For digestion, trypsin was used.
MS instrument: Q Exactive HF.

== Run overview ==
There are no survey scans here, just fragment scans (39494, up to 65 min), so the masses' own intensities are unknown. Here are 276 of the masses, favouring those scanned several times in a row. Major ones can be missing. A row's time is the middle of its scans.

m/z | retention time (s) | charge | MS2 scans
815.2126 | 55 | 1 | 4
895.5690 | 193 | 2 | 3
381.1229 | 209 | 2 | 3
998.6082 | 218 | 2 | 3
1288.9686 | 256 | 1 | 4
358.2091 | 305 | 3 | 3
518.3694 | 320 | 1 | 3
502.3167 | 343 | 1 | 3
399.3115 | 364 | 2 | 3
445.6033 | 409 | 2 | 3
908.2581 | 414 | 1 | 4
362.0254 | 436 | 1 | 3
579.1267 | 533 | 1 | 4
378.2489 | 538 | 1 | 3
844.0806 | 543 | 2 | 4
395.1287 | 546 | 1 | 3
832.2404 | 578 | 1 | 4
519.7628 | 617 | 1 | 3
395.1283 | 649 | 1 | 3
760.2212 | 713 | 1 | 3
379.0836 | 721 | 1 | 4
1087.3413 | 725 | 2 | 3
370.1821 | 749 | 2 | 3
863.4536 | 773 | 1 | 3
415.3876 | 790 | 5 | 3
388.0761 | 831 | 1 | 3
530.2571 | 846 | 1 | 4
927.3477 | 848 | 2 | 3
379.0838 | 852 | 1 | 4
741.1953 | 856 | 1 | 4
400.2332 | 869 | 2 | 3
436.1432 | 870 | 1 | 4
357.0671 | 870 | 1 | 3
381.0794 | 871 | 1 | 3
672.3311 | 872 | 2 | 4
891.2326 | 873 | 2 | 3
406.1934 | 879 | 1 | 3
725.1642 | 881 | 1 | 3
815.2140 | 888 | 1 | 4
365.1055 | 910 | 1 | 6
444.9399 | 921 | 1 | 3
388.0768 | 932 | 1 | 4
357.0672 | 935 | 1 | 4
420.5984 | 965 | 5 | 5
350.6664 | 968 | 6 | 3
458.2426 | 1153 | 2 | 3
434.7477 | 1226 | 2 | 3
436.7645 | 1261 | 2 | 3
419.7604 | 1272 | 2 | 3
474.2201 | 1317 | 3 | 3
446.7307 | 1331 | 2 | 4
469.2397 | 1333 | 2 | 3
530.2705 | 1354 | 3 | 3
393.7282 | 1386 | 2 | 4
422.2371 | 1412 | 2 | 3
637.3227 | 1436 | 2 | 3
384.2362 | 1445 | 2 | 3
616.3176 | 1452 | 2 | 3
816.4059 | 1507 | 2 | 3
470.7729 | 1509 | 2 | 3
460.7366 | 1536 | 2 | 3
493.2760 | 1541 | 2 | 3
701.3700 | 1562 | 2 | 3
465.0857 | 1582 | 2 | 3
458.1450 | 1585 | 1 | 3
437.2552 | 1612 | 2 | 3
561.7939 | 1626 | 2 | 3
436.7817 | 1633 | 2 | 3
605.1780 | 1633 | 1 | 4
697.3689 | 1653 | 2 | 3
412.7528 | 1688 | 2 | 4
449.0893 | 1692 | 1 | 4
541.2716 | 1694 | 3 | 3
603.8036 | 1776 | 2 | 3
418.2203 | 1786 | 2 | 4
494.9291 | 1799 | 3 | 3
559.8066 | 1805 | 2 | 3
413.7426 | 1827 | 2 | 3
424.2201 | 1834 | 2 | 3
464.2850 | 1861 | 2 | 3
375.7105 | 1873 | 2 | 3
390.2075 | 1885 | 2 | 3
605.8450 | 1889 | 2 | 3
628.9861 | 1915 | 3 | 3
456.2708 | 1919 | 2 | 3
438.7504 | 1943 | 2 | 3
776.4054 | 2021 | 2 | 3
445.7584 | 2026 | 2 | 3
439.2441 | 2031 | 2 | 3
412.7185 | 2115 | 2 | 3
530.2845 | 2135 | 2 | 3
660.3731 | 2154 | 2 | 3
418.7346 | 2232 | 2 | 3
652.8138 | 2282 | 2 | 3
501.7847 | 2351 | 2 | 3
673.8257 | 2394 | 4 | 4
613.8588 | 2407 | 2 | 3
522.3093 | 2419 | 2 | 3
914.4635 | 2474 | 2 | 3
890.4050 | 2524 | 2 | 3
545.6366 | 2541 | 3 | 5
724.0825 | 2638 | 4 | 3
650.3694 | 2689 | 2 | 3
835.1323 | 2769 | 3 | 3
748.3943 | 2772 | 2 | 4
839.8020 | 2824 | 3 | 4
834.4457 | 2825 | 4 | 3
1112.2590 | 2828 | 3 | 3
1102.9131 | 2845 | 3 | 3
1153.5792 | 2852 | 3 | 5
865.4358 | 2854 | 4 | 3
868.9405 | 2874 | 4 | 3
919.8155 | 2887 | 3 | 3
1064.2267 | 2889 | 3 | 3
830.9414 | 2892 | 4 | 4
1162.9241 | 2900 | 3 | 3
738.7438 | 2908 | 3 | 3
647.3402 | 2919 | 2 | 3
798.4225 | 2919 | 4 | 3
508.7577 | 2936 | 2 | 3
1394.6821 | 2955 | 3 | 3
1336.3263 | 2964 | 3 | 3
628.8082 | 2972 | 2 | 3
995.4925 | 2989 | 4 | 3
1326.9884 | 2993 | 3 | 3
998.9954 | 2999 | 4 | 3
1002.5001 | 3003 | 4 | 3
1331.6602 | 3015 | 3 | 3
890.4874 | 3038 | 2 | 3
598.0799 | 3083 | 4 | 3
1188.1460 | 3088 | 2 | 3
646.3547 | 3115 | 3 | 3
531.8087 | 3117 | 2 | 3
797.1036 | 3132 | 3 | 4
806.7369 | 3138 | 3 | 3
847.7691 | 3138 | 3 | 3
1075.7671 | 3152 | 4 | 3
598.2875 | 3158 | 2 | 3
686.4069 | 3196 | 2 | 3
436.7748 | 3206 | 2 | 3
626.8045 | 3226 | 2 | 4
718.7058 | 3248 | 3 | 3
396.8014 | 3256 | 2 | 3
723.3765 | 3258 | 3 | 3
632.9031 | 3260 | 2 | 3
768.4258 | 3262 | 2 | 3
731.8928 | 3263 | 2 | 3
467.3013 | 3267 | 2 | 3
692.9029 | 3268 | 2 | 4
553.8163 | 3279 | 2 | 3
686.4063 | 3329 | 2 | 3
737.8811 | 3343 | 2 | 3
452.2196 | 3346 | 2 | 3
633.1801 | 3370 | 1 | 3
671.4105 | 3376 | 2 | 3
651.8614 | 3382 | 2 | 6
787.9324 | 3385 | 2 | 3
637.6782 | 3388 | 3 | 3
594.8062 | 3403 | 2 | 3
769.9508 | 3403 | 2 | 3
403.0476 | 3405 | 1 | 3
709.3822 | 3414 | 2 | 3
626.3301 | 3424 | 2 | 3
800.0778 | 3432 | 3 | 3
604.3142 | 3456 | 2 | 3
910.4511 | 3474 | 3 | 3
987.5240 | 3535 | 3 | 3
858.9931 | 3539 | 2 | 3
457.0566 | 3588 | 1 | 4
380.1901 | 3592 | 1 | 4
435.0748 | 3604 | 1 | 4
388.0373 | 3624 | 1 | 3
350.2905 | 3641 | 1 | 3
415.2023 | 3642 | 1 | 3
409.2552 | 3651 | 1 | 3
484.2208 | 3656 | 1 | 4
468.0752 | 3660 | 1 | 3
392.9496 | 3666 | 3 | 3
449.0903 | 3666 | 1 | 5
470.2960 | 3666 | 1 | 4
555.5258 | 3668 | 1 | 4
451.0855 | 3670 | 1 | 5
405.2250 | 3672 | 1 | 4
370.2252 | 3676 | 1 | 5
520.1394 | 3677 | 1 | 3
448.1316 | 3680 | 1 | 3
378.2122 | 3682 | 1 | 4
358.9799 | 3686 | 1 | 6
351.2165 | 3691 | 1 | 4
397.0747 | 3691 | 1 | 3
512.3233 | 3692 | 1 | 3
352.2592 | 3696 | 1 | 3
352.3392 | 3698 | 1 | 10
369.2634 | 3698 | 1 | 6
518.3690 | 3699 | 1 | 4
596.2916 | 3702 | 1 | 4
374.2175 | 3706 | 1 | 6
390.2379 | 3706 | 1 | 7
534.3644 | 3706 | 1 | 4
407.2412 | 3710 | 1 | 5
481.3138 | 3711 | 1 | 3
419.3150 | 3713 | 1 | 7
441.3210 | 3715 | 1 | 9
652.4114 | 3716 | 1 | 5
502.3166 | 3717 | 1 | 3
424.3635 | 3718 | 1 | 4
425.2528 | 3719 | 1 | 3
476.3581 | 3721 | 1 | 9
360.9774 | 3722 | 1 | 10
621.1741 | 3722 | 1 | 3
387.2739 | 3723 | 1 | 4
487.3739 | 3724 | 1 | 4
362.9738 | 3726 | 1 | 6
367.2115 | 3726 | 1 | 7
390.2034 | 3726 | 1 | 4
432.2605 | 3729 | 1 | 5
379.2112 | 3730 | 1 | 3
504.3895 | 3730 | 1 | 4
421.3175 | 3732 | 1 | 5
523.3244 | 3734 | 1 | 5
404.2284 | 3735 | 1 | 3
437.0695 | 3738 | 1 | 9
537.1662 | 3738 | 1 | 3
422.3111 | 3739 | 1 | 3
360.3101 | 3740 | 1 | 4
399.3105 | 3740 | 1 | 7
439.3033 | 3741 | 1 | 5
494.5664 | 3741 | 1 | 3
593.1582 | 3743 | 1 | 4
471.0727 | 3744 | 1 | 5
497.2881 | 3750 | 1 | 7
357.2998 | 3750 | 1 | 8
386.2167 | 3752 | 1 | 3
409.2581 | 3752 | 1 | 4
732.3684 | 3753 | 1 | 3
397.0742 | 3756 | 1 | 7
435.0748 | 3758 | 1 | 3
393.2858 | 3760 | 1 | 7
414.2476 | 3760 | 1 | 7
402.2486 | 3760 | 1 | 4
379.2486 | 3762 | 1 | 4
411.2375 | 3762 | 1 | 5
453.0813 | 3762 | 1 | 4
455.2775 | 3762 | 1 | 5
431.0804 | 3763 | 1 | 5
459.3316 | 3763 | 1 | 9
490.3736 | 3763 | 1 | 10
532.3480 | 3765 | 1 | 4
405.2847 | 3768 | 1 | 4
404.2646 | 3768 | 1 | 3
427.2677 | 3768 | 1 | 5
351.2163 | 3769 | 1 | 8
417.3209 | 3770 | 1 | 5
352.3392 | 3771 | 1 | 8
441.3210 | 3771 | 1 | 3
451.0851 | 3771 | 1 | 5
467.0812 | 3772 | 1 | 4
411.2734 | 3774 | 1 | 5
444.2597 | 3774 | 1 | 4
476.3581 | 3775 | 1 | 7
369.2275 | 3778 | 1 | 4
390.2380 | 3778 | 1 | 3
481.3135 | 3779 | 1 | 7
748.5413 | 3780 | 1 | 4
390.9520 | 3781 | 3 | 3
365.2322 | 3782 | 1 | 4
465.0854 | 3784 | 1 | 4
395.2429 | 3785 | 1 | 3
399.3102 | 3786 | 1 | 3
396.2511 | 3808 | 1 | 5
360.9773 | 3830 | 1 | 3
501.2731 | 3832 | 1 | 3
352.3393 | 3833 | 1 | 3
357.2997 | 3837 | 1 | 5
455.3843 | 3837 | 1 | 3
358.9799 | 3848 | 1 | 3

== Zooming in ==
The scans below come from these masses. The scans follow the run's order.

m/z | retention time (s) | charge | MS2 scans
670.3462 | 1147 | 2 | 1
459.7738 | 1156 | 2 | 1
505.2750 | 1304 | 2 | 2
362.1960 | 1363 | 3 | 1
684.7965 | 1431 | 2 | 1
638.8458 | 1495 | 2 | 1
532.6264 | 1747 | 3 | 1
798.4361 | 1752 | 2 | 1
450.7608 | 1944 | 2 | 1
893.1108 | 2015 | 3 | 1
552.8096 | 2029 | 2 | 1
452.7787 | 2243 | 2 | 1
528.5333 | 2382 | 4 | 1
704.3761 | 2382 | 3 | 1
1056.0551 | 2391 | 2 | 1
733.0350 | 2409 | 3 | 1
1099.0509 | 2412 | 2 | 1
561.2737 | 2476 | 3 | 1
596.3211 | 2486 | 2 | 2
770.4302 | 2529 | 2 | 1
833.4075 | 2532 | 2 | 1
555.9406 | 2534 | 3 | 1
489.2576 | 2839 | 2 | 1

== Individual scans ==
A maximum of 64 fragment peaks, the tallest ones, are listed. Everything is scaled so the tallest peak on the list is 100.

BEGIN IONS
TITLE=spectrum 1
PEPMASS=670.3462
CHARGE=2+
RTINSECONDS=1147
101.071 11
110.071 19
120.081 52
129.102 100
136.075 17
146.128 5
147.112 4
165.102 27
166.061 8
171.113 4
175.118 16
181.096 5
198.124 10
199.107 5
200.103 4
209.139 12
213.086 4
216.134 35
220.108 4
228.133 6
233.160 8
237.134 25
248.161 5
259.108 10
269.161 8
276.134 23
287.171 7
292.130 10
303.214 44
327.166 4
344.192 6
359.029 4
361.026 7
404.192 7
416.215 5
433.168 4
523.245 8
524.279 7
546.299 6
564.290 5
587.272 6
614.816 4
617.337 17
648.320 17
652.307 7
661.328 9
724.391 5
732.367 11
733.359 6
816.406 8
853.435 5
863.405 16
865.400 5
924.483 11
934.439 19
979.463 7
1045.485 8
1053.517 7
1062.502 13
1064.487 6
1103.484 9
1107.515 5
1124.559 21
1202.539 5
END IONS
Potential peptides: none found
A peptide near this m/z would explain some peaks: FQQAMDAAGDKR (2+), giving 175.118 y1; 276.134 b2; 303.214 y2; 404.192 b3; 546.299 y5; 617.337 y6; 732.367 y7; 863.405 y8; 934.439 y9; 1062.502 y10

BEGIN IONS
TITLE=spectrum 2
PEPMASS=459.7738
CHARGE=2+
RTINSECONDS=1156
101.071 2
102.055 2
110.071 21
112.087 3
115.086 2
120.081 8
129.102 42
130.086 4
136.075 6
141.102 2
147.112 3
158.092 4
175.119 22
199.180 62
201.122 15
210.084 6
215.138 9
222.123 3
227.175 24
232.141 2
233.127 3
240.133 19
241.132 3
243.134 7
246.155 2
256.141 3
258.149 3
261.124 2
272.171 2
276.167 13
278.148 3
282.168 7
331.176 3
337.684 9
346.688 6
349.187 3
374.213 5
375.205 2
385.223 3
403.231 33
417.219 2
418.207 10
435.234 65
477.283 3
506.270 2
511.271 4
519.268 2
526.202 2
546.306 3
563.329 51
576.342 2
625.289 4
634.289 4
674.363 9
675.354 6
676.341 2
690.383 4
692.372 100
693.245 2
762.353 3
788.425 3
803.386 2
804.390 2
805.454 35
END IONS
Potential peptides:
#1 ILEKPYR [fairly high, 95%]
Fragment ions: 692.372 y5; 435.234 y3; 199.180 a2; 563.329 y4; 805.454 y6; 403.231 y6++; 227.175 b2; 175.119 y1; 418.207 y3-NH3; 674.363 y5-H2O; 337.684 y5-H2O++; 215.138 int. LE-CO; 282.168 y4++; 243.134 int. LE; 136.075 imm(Y); 346.688 y5++; 158.092 y1-NH3; 112.087 imm(R-NH3); 788.425 y6-NH3; 233.127 int. PY-CO; 546.306 y4-NH3; 261.124 int. PY; 102.055 imm(E)

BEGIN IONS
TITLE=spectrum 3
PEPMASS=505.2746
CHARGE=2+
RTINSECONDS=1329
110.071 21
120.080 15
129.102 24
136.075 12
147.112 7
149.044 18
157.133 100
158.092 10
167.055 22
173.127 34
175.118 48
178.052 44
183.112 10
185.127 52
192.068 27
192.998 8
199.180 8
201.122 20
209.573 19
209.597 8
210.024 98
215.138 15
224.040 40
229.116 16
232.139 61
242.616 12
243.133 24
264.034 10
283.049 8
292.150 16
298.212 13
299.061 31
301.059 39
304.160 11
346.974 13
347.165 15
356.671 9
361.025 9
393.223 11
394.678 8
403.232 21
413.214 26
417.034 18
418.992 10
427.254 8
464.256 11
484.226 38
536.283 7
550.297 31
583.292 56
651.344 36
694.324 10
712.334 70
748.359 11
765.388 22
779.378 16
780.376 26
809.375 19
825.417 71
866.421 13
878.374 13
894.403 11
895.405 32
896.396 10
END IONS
Potential peptides:
#1 AIIEVHDGR [high, 99%]
Fragment ions: 157.133 a2; 825.417 y7; 712.334 y6; 232.139 y2; 583.292 y5; 185.127 b2; 175.118 y1; 484.226 y4; 413.214 y7++; 243.133 int. IE; 110.071 imm(H); 201.122 int. EV-CO; 229.116 int. EV; 292.150 y5++; 347.165 y3; 215.138 int. IE-CO; 298.212 b3; 242.616 y4++; 158.092 y1-NH3; 694.324 y6-H2O; 356.671 y6++; 427.254 b4

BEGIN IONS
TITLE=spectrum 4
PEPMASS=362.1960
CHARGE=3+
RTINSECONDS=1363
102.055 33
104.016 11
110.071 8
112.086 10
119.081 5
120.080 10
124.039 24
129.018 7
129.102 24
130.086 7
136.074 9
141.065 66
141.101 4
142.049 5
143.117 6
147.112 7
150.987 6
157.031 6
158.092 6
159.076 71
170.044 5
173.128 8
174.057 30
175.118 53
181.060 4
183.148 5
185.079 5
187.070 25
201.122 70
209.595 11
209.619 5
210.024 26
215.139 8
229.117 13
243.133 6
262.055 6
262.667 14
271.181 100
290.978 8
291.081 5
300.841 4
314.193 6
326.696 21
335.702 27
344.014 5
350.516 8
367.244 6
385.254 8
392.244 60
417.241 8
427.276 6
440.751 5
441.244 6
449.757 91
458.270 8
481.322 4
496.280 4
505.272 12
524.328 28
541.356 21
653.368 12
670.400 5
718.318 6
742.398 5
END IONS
Potential peptides:
#1 GEDIEPLRR [high, 99%]
Fragment ions: 271.181 y4++; 449.757 y7++; 159.076 a2; 201.122 int. DI-CO; 392.244 y6++; 175.118 y1; 102.055 imm(E); 524.328 y4-NH3; 335.702 y5++; 187.070 b2; 541.356 y4; 326.696 y5-H2O++; 262.667 y4-NH3++; 229.117 int. DI; 653.368 y5-NH3; 505.272 y8-H2O++; 112.086 imm(R-NH3); 215.139 int. IE-CO; 243.133 int. IE; 367.244 int. PLR; 158.092 y1-NH3; 441.244 y7-NH3++; 427.276 y3-NH3; 314.193 y2-NH3; 670.400 y5; 440.751 y7-H2O++

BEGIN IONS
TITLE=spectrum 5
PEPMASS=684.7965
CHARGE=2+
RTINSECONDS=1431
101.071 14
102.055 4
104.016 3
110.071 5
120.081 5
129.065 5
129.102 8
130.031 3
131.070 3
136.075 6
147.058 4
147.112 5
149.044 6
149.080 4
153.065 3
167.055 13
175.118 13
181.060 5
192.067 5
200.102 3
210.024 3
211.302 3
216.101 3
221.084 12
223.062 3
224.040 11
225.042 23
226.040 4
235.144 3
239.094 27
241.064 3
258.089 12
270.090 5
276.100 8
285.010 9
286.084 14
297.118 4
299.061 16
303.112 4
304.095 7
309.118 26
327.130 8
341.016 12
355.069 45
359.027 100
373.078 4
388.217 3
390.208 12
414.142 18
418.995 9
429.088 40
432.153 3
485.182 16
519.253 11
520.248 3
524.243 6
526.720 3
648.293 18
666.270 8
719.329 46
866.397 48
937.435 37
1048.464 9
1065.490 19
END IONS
Potential peptides:
#1 Q[+0.9840]C[+71.0371]QAFAEESGAR [fairly high, 90%]
Fragment ions: 866.397 y8; 719.329 y7; 937.435 y9; 1065.490 y10; 414.142 b3-H2O; 648.293 y6; 485.182 b4-H2O; 286.084 b2-H2O; 101.071 imm(Q); 175.118 y1; 390.208 y4; 519.253 y5; 1048.464 y10-NH3; 276.100 a2; 304.095 b2; 524.243 y10-H2O++; 120.081 imm(F); 102.055 a1; 432.153 b3

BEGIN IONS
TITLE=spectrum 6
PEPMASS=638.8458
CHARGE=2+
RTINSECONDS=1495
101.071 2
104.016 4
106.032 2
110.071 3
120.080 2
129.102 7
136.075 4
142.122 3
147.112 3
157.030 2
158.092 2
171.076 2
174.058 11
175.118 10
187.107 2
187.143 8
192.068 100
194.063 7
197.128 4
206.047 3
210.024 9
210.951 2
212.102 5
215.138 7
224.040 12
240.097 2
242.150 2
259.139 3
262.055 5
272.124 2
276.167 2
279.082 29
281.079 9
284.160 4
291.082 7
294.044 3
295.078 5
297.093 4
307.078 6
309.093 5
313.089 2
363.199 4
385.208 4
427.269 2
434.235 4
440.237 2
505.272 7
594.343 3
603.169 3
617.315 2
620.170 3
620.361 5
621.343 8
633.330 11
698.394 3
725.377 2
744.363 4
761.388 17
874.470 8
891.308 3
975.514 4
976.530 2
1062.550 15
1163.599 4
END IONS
Potential peptides: unknown

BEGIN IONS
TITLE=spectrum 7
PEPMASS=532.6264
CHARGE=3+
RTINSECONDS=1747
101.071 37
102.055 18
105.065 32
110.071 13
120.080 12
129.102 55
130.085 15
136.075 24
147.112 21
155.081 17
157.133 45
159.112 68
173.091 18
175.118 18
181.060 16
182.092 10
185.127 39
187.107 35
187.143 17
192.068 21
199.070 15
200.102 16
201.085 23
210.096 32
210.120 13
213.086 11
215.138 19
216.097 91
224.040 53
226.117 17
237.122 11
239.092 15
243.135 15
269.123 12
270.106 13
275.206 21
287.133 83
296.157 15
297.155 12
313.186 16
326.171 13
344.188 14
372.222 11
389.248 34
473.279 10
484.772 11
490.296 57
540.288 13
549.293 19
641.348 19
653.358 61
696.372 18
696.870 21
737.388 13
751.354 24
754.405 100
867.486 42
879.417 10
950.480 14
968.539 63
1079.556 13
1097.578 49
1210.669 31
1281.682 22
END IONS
Potential peptides:
#1 VSQALETLTYTNKK [high, 99%]
Fragment ions: 754.405 y6; 216.097 int. SQ; 287.133 int. SQA; 159.112 a2; 968.539 y8; 653.358 y5; 490.296 y4; 129.102 y1-H2O; 1097.578 y9; 157.133 int. AL-CO; 867.486 y7; 185.127 int. AL; 101.071 imm(Q); 187.107 b2; 389.248 y3; 1210.669 y10; 136.075 imm(Y); 1281.682 y11; 275.206 y2; 147.112 y1; 696.870 y12-NH3++; 549.293 y9++; 641.348 y11++; 215.138 int. TL; 696.372 y12-H2O++; 102.055 imm(E); 187.143 int. TL-CO; 313.186 int. QAL; 200.102 int. QA; 130.085 y1-NH3; 243.135 int. LE; 344.188 int. TNK; 540.288 y9-H2O++; 737.388 y6-NH3; 1079.556 y9-H2O; 297.155 b3-H2O; 269.123 int. SQA-H2O; 372.222 y3-NH3; 484.772 y8++

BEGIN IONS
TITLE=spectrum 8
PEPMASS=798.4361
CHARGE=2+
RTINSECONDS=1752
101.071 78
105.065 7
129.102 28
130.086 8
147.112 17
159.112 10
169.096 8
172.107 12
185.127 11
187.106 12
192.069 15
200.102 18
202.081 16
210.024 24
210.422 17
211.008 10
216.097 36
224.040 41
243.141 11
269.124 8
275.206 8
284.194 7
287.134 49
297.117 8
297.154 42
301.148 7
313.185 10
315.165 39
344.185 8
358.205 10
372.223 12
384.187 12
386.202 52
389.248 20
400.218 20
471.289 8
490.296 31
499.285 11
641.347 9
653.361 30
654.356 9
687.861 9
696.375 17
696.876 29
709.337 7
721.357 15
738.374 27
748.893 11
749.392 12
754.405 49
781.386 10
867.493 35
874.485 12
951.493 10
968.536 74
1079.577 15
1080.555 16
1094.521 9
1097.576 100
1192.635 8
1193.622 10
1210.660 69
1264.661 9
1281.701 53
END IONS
The same neutral mass as scan 7, in a different charge state and at about the same time. Shared peaks include that scan's y5, y6, y7, y8, y9, y10, y11 and y11++.
Potential peptides:
#1 VSQALETLTYTNKK [high, 99%]
Fragment ions: 1097.576 y9; 101.071 imm(Q); 968.536 y8; 1210.660 y10; 1281.701 y11; 386.202 b4; 287.134 int. SQA; 754.405 y6; 297.154 b3-H2O; 315.165 b3; 216.097 int. SQ; 867.493 y7; 490.296 y4; 653.361 y5; 129.102 y1-H2O; 389.248 y3; 400.218 int. SQAL; 200.102 int. QA; 696.375 y12-H2O++; 147.112 y1; 1080.555 y9-NH3; 1079.577 y9-H2O; 187.106 b2; 172.107 int. QA-CO; 749.392 y13++ 13C; 372.223 y3-NH3; 499.285 b5; 748.893 y13++; 185.127 int. AL; 243.141 int. NK; 313.185 int. QAL; 358.205 a4; 159.112 a2; 1264.661 y11-NH3; 641.347 y11++; 169.096 b2-H2O; 471.289 a5; 269.124 int. SQA-H2O; 130.086 y1-NH3; 275.206 y2

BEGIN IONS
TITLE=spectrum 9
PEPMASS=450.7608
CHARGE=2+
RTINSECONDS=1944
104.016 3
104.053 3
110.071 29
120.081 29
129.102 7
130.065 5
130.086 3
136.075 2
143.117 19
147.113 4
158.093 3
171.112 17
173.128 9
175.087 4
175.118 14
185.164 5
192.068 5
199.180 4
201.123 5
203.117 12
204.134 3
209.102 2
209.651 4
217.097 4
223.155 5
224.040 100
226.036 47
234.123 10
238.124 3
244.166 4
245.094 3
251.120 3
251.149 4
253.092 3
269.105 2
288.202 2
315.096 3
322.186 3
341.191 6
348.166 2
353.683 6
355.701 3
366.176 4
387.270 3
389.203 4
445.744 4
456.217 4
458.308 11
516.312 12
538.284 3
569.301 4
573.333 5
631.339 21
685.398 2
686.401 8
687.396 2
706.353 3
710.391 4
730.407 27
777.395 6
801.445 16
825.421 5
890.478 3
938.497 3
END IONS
Potential peptides:
#1 VAVDELVR [high, 99%]
Fragment ions: 730.407 y6; 631.339 y5; 143.117 a2; 171.112 b2; 801.445 y7; 175.118 y1; 516.312 y4; 158.093 y1-NH3; 387.270 y3

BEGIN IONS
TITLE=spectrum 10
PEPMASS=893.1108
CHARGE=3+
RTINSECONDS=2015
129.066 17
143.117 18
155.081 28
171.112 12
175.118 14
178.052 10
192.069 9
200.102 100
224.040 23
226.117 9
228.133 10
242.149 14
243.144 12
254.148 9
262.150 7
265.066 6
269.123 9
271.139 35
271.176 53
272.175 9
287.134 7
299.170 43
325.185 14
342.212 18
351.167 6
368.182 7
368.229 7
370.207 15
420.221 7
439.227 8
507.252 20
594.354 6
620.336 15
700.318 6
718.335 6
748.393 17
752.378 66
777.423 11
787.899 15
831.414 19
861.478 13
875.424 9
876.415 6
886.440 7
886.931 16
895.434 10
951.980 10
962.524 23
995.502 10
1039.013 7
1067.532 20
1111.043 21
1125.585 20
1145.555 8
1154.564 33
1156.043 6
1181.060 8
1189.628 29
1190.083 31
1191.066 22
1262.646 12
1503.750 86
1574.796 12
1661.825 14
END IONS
Potential peptides:
#1 AGAVASSGSSLQSAPGSHYTLQLSSASR [high, 99%]
Fragment ions: 200.102 b3; 1503.750 y14; 752.378 y14++; 271.176 a4; 299.170 b4; 1154.564 y23++; 1190.083 y24++; 155.081 int. PG; 962.524 y9; 1111.043 y22++; 1125.585 y10; 507.252 y5; 1067.532 y21++; 831.414 y16++; 342.212 a5; 143.117 int. AV-CO; 129.066 b2; 748.393 y7; 886.931 y17-NH3++; 620.336 y6; 787.899 y15++; 370.207 b5; 1661.825 y16; 175.118 y1; 242.149 int. LQ; 861.478 y8; 1574.796 y15; 1262.646 y11; 171.112 int. AV; 895.434 y17++; 228.133 int. GAV; 951.980 y18++; 995.502 y19++; 269.123 int. QSA-H2O; 226.117 int. APG; 439.227 b6-H2O; 1145.555 y23-H2O++; 1181.060 y24-H2O++; 1039.013 y20++; 262.150 y2; 886.440 y17-H2O++; 420.221 y4; 287.134 int. QSA

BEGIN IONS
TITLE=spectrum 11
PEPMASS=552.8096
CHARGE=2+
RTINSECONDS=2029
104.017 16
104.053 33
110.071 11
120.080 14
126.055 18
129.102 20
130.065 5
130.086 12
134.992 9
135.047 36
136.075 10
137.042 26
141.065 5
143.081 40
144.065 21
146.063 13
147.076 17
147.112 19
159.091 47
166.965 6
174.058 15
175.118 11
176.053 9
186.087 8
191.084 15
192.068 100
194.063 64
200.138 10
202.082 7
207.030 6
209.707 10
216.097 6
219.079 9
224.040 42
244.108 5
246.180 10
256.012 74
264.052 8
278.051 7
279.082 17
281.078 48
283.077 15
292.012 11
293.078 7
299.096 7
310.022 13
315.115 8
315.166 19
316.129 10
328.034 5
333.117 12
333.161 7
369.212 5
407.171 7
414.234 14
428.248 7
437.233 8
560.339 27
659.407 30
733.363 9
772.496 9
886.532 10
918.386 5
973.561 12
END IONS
Potential peptides:
#1 MSNLVTNVVK [high, 99%]
Fragment ions: 104.053 imm(M); 659.407 y6; 560.339 y5; 129.102 y1-H2O; 147.112 y1; 191.084 a2; 130.086 y1-NH3; 973.561 y9; 886.532 y8; 246.180 y2; 219.079 b2; 772.496 y7; 315.115 b3-H2O

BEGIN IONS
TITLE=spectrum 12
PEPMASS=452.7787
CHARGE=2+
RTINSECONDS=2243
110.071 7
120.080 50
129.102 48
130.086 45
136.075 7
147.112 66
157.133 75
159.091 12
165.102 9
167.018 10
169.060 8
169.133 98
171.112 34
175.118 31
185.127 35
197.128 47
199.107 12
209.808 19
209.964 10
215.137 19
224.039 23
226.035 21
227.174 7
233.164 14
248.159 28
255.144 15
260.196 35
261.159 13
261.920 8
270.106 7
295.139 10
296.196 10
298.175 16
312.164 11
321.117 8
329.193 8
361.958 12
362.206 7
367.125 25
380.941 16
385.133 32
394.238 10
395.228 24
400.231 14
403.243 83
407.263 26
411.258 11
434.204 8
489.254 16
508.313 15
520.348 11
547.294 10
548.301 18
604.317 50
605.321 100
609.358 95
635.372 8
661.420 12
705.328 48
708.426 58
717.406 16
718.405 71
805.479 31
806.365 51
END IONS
Potential peptides:
#1 VPVTLFTK [high, 99%]
Fragment ions: 169.133 a2; 609.358 y5; 403.243 y7++; 147.112 y1; 708.426 y6; 120.080 imm(F); 129.102 y1-H2O; 197.128 b2; 130.086 y1-NH3; 805.479 y7; 248.159 y2; 395.228 y3; 298.175 int. PVT; 508.313 y4; 411.258 int. PVTL; 296.196 b3; 394.238 y7-H2O++; 362.206 int. TLF
Probable second peptide in the scan: ALIGFAGPR (2+), giving 175.118 y1; 185.127 b2; 329.193 y3; 400.231 y4; 547.294 y5; 604.317 y6; 717.406 y7

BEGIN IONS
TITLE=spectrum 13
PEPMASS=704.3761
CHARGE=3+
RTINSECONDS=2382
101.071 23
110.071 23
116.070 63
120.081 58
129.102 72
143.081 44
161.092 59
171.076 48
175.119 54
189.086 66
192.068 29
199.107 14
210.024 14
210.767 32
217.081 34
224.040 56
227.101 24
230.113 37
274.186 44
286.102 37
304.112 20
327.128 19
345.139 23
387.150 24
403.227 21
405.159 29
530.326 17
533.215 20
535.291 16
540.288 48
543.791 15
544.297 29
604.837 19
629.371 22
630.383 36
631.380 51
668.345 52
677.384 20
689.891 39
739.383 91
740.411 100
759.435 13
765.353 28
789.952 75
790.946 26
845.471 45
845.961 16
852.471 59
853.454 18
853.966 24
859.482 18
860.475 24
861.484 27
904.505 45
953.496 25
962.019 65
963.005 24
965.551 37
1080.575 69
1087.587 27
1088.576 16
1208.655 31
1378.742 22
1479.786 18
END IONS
Potential peptides:
#1 STDTQVTGLKDLLAQHEVR [high, 99%]
Fragment ions: 740.411 y13++; 739.383 y6; 789.952 y14++; 1080.575 y9; 189.086 b2; 962.019 y17++; 852.471 y7; 161.092 a2; 175.119 y1; 668.345 y5; 540.288 y4; 171.076 b2-H2O; 904.505 y16++; 845.471 y15-NH3++; 274.186 y2; 689.891 y12++; 230.113 int. TQ; 965.551 y8; 286.102 b3-H2O; 217.081 int. TD; 1208.655 y10; 405.159 b4; 953.496 y17-NH3++; 387.150 b4-H2O; 853.966 y15++; 110.071 imm(H); 101.071 imm(Q); 345.139 int. DTQ; 403.227 y3; 304.112 b3; 533.215 b5; 327.128 int. DTQ-H2O; 604.837 y10++

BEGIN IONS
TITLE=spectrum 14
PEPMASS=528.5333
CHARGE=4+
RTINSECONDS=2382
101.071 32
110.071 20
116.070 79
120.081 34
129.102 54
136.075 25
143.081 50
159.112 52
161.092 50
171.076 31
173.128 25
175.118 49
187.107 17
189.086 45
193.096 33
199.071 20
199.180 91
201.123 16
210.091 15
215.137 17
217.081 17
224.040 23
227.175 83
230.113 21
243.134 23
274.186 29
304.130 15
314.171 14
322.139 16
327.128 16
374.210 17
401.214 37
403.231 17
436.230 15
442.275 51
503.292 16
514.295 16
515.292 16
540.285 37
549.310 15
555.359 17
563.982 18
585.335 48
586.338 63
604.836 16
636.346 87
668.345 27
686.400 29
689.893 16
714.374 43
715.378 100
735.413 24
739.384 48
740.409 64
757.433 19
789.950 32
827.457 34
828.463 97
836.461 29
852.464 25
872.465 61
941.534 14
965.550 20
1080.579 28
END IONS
Same neutral mass as scan 13, in a different charge state and at about the same time. The peaks in common include scan 13's y6, y7, y8, y9, y10++, y12++, y13++ and y14++.
Potential peptides:
#1 STDTQVTGLKDLLAQHEVR [high, 99%]
Fragment ions: 740.409 y13++; 161.092 a2; 175.118 y1; 739.384 y6; 189.086 b2; 540.285 y4; 101.071 imm(Q); 789.950 y14++; 171.076 b2-H2O; 274.186 y2; 1080.579 y9; 668.345 y5; 852.464 y7; 110.071 imm(H); 965.550 y8; 403.231 y3; 689.893 y12++; 604.836 y10++

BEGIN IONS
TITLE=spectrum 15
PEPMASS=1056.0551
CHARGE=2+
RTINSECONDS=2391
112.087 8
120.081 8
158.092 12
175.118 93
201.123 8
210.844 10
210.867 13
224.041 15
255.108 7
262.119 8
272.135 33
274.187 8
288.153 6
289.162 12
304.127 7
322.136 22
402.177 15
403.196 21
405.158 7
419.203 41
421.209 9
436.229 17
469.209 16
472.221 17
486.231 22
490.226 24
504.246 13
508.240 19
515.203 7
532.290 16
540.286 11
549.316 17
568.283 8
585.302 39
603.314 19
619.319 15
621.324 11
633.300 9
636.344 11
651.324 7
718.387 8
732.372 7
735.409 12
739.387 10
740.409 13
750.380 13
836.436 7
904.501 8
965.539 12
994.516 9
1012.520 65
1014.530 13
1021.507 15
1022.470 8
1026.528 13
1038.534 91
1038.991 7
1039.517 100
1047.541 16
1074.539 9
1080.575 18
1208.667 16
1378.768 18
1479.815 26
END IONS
The same neutral mass as scan 14, at another charge and at about the same time. The peaks in common include that scan's y1, y2, y4, y6, y8, y9 and y13++.
Potential peptides:
#1 STDTQVTGLKDLLAQHEVR [high, 99%]
Fragment ions: 175.118 y1; 1012.520 y18++; 1479.815 y13; 1080.575 y9; 1378.768 y12; 1208.667 y10; 1047.541 prec-NH3++; 740.409 y13++; 965.539 y8; 158.092 y1-NH3; 621.324 b12-H2O++; 540.286 y4; 739.387 y6; 904.501 y16++; 112.087 imm(R-NH3); 274.187 y2; 651.324 y5-NH3; 405.158 b4; 515.203 b5-H2O

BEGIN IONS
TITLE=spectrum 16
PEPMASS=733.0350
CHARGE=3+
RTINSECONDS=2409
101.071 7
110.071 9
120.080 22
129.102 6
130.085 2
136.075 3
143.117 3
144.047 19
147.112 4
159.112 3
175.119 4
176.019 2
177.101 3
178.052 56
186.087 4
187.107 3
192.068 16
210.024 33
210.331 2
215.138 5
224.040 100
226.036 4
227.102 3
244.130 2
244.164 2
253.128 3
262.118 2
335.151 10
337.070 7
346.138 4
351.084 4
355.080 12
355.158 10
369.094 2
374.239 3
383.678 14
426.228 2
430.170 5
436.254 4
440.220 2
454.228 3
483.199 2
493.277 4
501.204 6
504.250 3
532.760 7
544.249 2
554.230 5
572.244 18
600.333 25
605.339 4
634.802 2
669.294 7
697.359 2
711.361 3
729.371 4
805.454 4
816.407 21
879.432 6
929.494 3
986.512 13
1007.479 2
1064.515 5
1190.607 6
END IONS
Potential peptides:
#1 EYHAAPPLQGFGISEPEQVK [high, 99%]
Fragment ions: 600.333 y5; 120.080 imm(F); 816.407 y7; 572.244 b5; 383.678 b7++; 986.512 y9; 355.158 int. PEQ; 335.151 b6++; 110.071 imm(H); 669.294 b6; 101.071 imm(Q); 532.760 b10++; 879.432 b8; 129.102 y1-H2O; 501.204 b4; 1190.607 y11; 1064.515 b10; 554.230 b5-H2O; 430.170 b3; 147.112 y1; 729.371 y6; 493.277 int. PPLQG; 436.254 int. PPLQ; 929.494 y8; 136.075 imm(Y); 711.361 y6-H2O; 454.228 int. PEQV; 504.250 b9++; 374.239 y3; 440.220 b8++; 130.085 y1-NH3; 262.118 int. GFG; 544.249 a5; 483.199 b4-H2O; 634.802 b12++

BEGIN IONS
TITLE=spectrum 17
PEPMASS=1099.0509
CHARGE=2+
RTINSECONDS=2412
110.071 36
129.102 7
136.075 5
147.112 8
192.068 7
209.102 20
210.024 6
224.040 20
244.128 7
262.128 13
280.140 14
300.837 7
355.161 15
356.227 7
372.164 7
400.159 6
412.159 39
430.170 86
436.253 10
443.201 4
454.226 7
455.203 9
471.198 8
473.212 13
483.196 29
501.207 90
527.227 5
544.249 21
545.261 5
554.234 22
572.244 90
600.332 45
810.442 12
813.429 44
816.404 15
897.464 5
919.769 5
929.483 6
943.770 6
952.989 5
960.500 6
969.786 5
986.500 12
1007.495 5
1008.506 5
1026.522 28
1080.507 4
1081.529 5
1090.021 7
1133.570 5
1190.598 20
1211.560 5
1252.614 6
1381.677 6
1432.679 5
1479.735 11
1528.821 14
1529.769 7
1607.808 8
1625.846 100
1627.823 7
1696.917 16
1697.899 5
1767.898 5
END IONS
The same neutral mass as scan 16, at another charge and at about the same time. Shared peaks include that scan's b4, b5, y1, y5, y7, y8, y9 and y11.
Potential peptides:
#1 EYHAAPPLQGFGISEPEQVK [high, 99%]
Fragment ions: 1625.846 y15; 501.207 b4; 572.244 b5; 430.170 b3; 600.332 y5; 813.429 y15++; 412.159 b3-H2O; 110.071 imm(H); 483.196 b4-H2O; 554.234 b5-H2O; 544.249 a5; 1190.598 y11; 209.102 int. HA; 1696.917 y16; 816.404 y7; 355.161 int. PEQ; 1528.821 y14; 280.140 int. HAA; 473.212 a4; 986.500 y9; 436.253 int. PPLQ; 1607.808 y15-H2O; 147.112 y1; 454.226 int. PEQV; 1090.021 prec-H2O++; 129.102 y1-H2O; 356.227 y3-H2O; 372.164 int. YHA; 1381.677 b13; 929.483 y8; 1767.898 y17; 952.989 y18++; 136.075 imm(Y); 1008.506 b9 13C; 1007.495 b9; 1211.560 b11; 1133.570 y10; 443.201 int. YHAA

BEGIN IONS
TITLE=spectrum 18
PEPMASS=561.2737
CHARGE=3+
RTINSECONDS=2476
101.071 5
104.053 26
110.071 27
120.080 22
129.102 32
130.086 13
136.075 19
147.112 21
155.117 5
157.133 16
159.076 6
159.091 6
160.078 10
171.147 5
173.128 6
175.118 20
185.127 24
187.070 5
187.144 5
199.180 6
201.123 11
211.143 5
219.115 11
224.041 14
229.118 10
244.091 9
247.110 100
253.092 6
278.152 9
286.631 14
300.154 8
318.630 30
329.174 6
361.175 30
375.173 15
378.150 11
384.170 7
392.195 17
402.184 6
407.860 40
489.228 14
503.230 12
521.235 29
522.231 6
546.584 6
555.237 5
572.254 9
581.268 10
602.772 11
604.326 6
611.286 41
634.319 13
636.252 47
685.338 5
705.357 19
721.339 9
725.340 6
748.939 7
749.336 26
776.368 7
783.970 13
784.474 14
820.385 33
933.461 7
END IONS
Potential peptides:
#1 M(ox)VHHDIIDAIENMK [high, 99%]
Fragment ions: 247.110 b2; 636.252 b5; 820.385 y7; 129.102 y1-H2O; 318.630 b5++; 110.071 imm(H); 749.336 b6; 104.053 imm(M); 185.127 int. AI; 147.112 y1; 705.357 y6; 392.195 y3; 157.133 int. AI-CO; 375.173 b6++; 489.228 b8++; 634.319 y5; 130.086 y1-NH3; 503.230 y4-H2O; 201.123 int. DI-CO; 219.115 a2; 229.118 int. DI; 721.339 a6; 278.152 y2; 572.254 b5-CH4SO; 244.091 int. EN; 300.154 int. IDA; 384.170 b3; 933.461 y8; 159.076 int. DA-CO; 402.184 y7-NH3++; 253.092 int. HD; 685.338 b6-CH4SO; 187.070 int. DA

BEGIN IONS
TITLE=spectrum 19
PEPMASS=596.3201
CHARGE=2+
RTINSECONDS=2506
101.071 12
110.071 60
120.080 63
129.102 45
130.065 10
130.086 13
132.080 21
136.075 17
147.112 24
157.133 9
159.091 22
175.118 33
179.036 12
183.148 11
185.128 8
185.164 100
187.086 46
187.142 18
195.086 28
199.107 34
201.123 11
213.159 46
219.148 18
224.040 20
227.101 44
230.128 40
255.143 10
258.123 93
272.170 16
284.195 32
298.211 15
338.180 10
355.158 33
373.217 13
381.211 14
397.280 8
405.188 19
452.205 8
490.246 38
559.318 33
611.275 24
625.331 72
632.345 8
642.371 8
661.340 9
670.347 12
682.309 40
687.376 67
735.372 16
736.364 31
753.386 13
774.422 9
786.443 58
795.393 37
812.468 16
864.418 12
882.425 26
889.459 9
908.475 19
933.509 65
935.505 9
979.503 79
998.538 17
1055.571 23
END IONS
Potential peptides:
#1 LVPEQPFSFK [fairly high, 90%]
Fragment ions: 185.164 a2; 625.331 y5; 120.080 imm(F); 213.159 b2; 129.102 y1-H2O; 490.246 y8++; 355.158 int. PEQ; 736.364 y6-NH3; 882.425 y7; 147.112 y1; 735.372 y6-H2O; 381.211 y3; 753.386 y6; 130.086 y1-NH3; 864.418 y7-H2O; 101.071 imm(Q)
Probable second peptide in the scan: AWFVQSVTPR (2+), giving 175.118 y1; 258.123 b2; 272.170 y2; 373.217 y3; 405.188 b3; 559.318 y5; 687.376 y6; 786.443 y7; 933.509 y8

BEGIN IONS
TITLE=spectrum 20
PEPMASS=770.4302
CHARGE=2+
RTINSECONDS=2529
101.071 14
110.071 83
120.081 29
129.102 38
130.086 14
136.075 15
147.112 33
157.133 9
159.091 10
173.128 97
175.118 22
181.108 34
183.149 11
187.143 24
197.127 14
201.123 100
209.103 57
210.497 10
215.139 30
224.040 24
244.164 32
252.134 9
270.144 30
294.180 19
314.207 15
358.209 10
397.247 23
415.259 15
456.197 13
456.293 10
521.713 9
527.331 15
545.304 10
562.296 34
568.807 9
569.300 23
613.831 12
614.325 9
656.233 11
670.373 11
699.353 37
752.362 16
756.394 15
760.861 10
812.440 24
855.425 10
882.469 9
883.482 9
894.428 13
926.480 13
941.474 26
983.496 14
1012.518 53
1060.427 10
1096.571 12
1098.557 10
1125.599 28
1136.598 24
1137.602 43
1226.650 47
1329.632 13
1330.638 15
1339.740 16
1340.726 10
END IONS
Potential peptides:
#1 TVITLAELHGFNPK [high, 99%]
Fragment ions: 201.123 b2; 173.128 a2; 110.071 imm(H); 1012.518 y9; 1226.650 y11; 129.102 y1-H2O; 699.353 y6; 562.296 y5; 147.112 y1; 244.164 y2; 215.139 int. IT; 120.081 imm(F); 1125.599 y10; 941.474 y8; 187.143 int. IT-CO; 812.440 y7; 397.247 b4-H2O; 1339.740 y12; 415.259 b4; 314.207 b3; 130.086 y1-NH3; 197.127 int. IT-H2O; 456.197 int. HGFN; 613.831 y11++; 670.373 y12++; 358.209 y3

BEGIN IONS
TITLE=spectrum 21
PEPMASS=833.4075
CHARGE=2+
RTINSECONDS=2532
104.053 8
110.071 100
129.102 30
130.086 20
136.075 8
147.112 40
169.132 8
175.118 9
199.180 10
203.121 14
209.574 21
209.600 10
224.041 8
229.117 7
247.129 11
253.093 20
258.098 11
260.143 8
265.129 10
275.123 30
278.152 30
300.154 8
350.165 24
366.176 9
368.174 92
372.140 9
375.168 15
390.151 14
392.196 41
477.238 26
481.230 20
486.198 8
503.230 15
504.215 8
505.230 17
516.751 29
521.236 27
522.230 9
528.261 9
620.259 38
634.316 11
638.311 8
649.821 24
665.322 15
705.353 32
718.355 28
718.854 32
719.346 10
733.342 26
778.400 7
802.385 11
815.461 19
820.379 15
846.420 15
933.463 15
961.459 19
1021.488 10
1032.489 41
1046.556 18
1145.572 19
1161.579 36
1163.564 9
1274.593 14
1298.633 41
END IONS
Relative to scan 18, the neutral mass is about 16.00 Da lighter. The peaks in common include that scan's y1, y2, y3, y5, y6, y7 and y8. Shifted by that mass, divided by the ion's charge: that scan's b3 to 368.174, b5 to 620.259, b6 to 733.342, b8++ to 481.230.
Potential peptides:
#1 MVHHDIIDAIENMK [high, 99%]
Fragment ions: 110.071 imm(H); 368.174 b3; 1032.489 b9; 1298.633 y11; 392.196 y3; 147.112 y1; 620.259 b5; 1161.579 y10; 705.353 y6; 718.854 y12++ 13C; 278.152 y2; 275.123 int. HH; 129.102 y1-H2O; 516.751 b9++; 718.355 y12++; 521.236 y4; 733.342 b6; 477.238 a4; 649.821 y11++; 350.165 b3-H2O; 481.230 b8++; 130.086 y1-NH3; 253.093 int. HD; 1145.572 b10; 961.459 b8; 1046.556 y9; 505.230 b4; 820.379 y7; 375.168 y3-NH3; 846.420 b7; 503.230 y4-H2O; 933.463 y8; 203.121 a2; 390.151 int. HHD; 634.316 y5; 247.129 int. HH-CO; 366.176 int. HDI; 300.154 int. IDA; 104.053 imm(M); 260.143 y2-H2O; 504.215 y4-NH3; 229.117 int. DI

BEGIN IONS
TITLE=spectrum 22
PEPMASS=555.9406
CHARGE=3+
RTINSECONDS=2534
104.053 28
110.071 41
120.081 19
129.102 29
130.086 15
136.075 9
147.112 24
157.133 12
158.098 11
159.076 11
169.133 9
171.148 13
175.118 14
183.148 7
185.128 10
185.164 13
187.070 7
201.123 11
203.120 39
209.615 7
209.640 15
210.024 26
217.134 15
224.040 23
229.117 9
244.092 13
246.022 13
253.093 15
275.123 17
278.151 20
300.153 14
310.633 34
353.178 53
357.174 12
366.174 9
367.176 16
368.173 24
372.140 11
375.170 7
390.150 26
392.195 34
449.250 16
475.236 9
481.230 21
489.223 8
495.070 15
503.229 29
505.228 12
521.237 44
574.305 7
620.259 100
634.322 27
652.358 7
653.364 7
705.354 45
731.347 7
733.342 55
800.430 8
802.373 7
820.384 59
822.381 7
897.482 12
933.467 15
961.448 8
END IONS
Same neutral mass as scan 21, at another charge and at about the same time. Shared peaks include that scan's y1, y2, y3, y4, y5, y6, y7 and y8.
Potential peptides:
#1 MVHHDIIDAIENMK [high, 99%]
Fragment ions: 620.259 b5; 820.384 y7; 733.342 b6; 705.354 y6; 521.237 y4; 110.071 imm(H); 203.120 a2; 392.195 y3; 310.633 b5++; 129.102 y1-H2O; 503.229 y4-H2O; 104.053 imm(M); 634.322 y5; 390.150 int. HHD; 368.173 b3; 147.112 y1; 481.230 b8++; 278.151 y2; 275.123 int. HH; 367.176 b6++; 253.093 int. HD; 130.086 y1-NH3; 933.467 y8; 300.153 int. IDA; 244.092 int. EN; 157.133 int. AI-CO; 357.174 int. IEN; 505.228 b4; 159.076 int. DA-CO; 201.123 int. DI-CO; 185.128 int. AI; 366.174 int. HDI; 229.117 int. DI; 961.448 b8; 187.070 int. DA; 802.373 y7-H2O; 375.170 y3-NH3

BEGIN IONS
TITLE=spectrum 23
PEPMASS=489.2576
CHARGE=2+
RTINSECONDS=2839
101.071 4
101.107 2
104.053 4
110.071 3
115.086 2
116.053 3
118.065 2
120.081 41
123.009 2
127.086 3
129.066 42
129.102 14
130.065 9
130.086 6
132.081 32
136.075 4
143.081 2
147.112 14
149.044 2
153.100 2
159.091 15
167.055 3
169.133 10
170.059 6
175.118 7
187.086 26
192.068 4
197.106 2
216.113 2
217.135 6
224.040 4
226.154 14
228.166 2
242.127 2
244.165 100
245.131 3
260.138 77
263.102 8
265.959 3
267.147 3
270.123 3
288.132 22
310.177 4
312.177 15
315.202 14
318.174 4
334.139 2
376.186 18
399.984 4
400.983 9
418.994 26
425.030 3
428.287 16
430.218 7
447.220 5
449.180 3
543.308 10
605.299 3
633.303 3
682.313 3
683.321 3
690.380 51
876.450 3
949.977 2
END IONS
Potential peptides:
#1 TWFDLAPK [high, 99%]
Fragment ions: 244.165 y2; 260.138 a2; 690.380 y6; 120.081 imm(F); 288.132 b2; 376.186 int. FDL; 428.287 y4; 159.091 imm(W); 315.202 y3; 147.112 y1; 129.102 y1-H2O; 226.154 y2-H2O; 543.308 y5; 263.102 int. FD; 430.218 y7-NH3++; 130.086 y1-NH3; 447.220 int. FDLA; 449.180 int. WFD; 876.450 y7; 270.123 b2-H2O; 101.107 imm(K)

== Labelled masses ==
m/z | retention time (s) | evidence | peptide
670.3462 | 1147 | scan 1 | unlabelled
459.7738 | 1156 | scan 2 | ILEKPYR
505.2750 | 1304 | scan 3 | AIIEVHDGR
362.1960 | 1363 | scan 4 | GEDIEPLRR
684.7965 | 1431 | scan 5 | Q[+0.9840]C[+71.0371]QAFAEESGAR
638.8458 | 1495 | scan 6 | unlabelled
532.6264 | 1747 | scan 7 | VSQALETLTYTNKK
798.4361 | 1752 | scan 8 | VSQALETLTYTNKK
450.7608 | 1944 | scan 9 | VAVDELVR
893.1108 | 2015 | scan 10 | AGAVASSGSSLQSAPGSHYTLQLSSASR
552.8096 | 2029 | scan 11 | MSNLVTNVVK
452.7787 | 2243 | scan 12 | VPVTLFTK
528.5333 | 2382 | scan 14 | STDTQVTGLKDLLAQHEVR
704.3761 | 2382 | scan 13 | STDTQVTGLKDLLAQHEVR
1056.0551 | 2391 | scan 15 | STDTQVTGLKDLLAQHEVR
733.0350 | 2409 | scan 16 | EYHAAPPLQGFGISEPEQVK
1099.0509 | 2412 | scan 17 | EYHAAPPLQGFGISEPEQVK
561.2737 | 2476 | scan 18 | M(ox)VHHDIIDAIENMK
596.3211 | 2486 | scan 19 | LVPEQPFSFK
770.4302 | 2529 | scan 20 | TVITLAELHGFNPK
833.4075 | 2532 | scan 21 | MVHHDIIDAIENMK
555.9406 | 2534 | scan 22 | MVHHDIIDAIENMK
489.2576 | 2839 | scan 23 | TWFDLAPK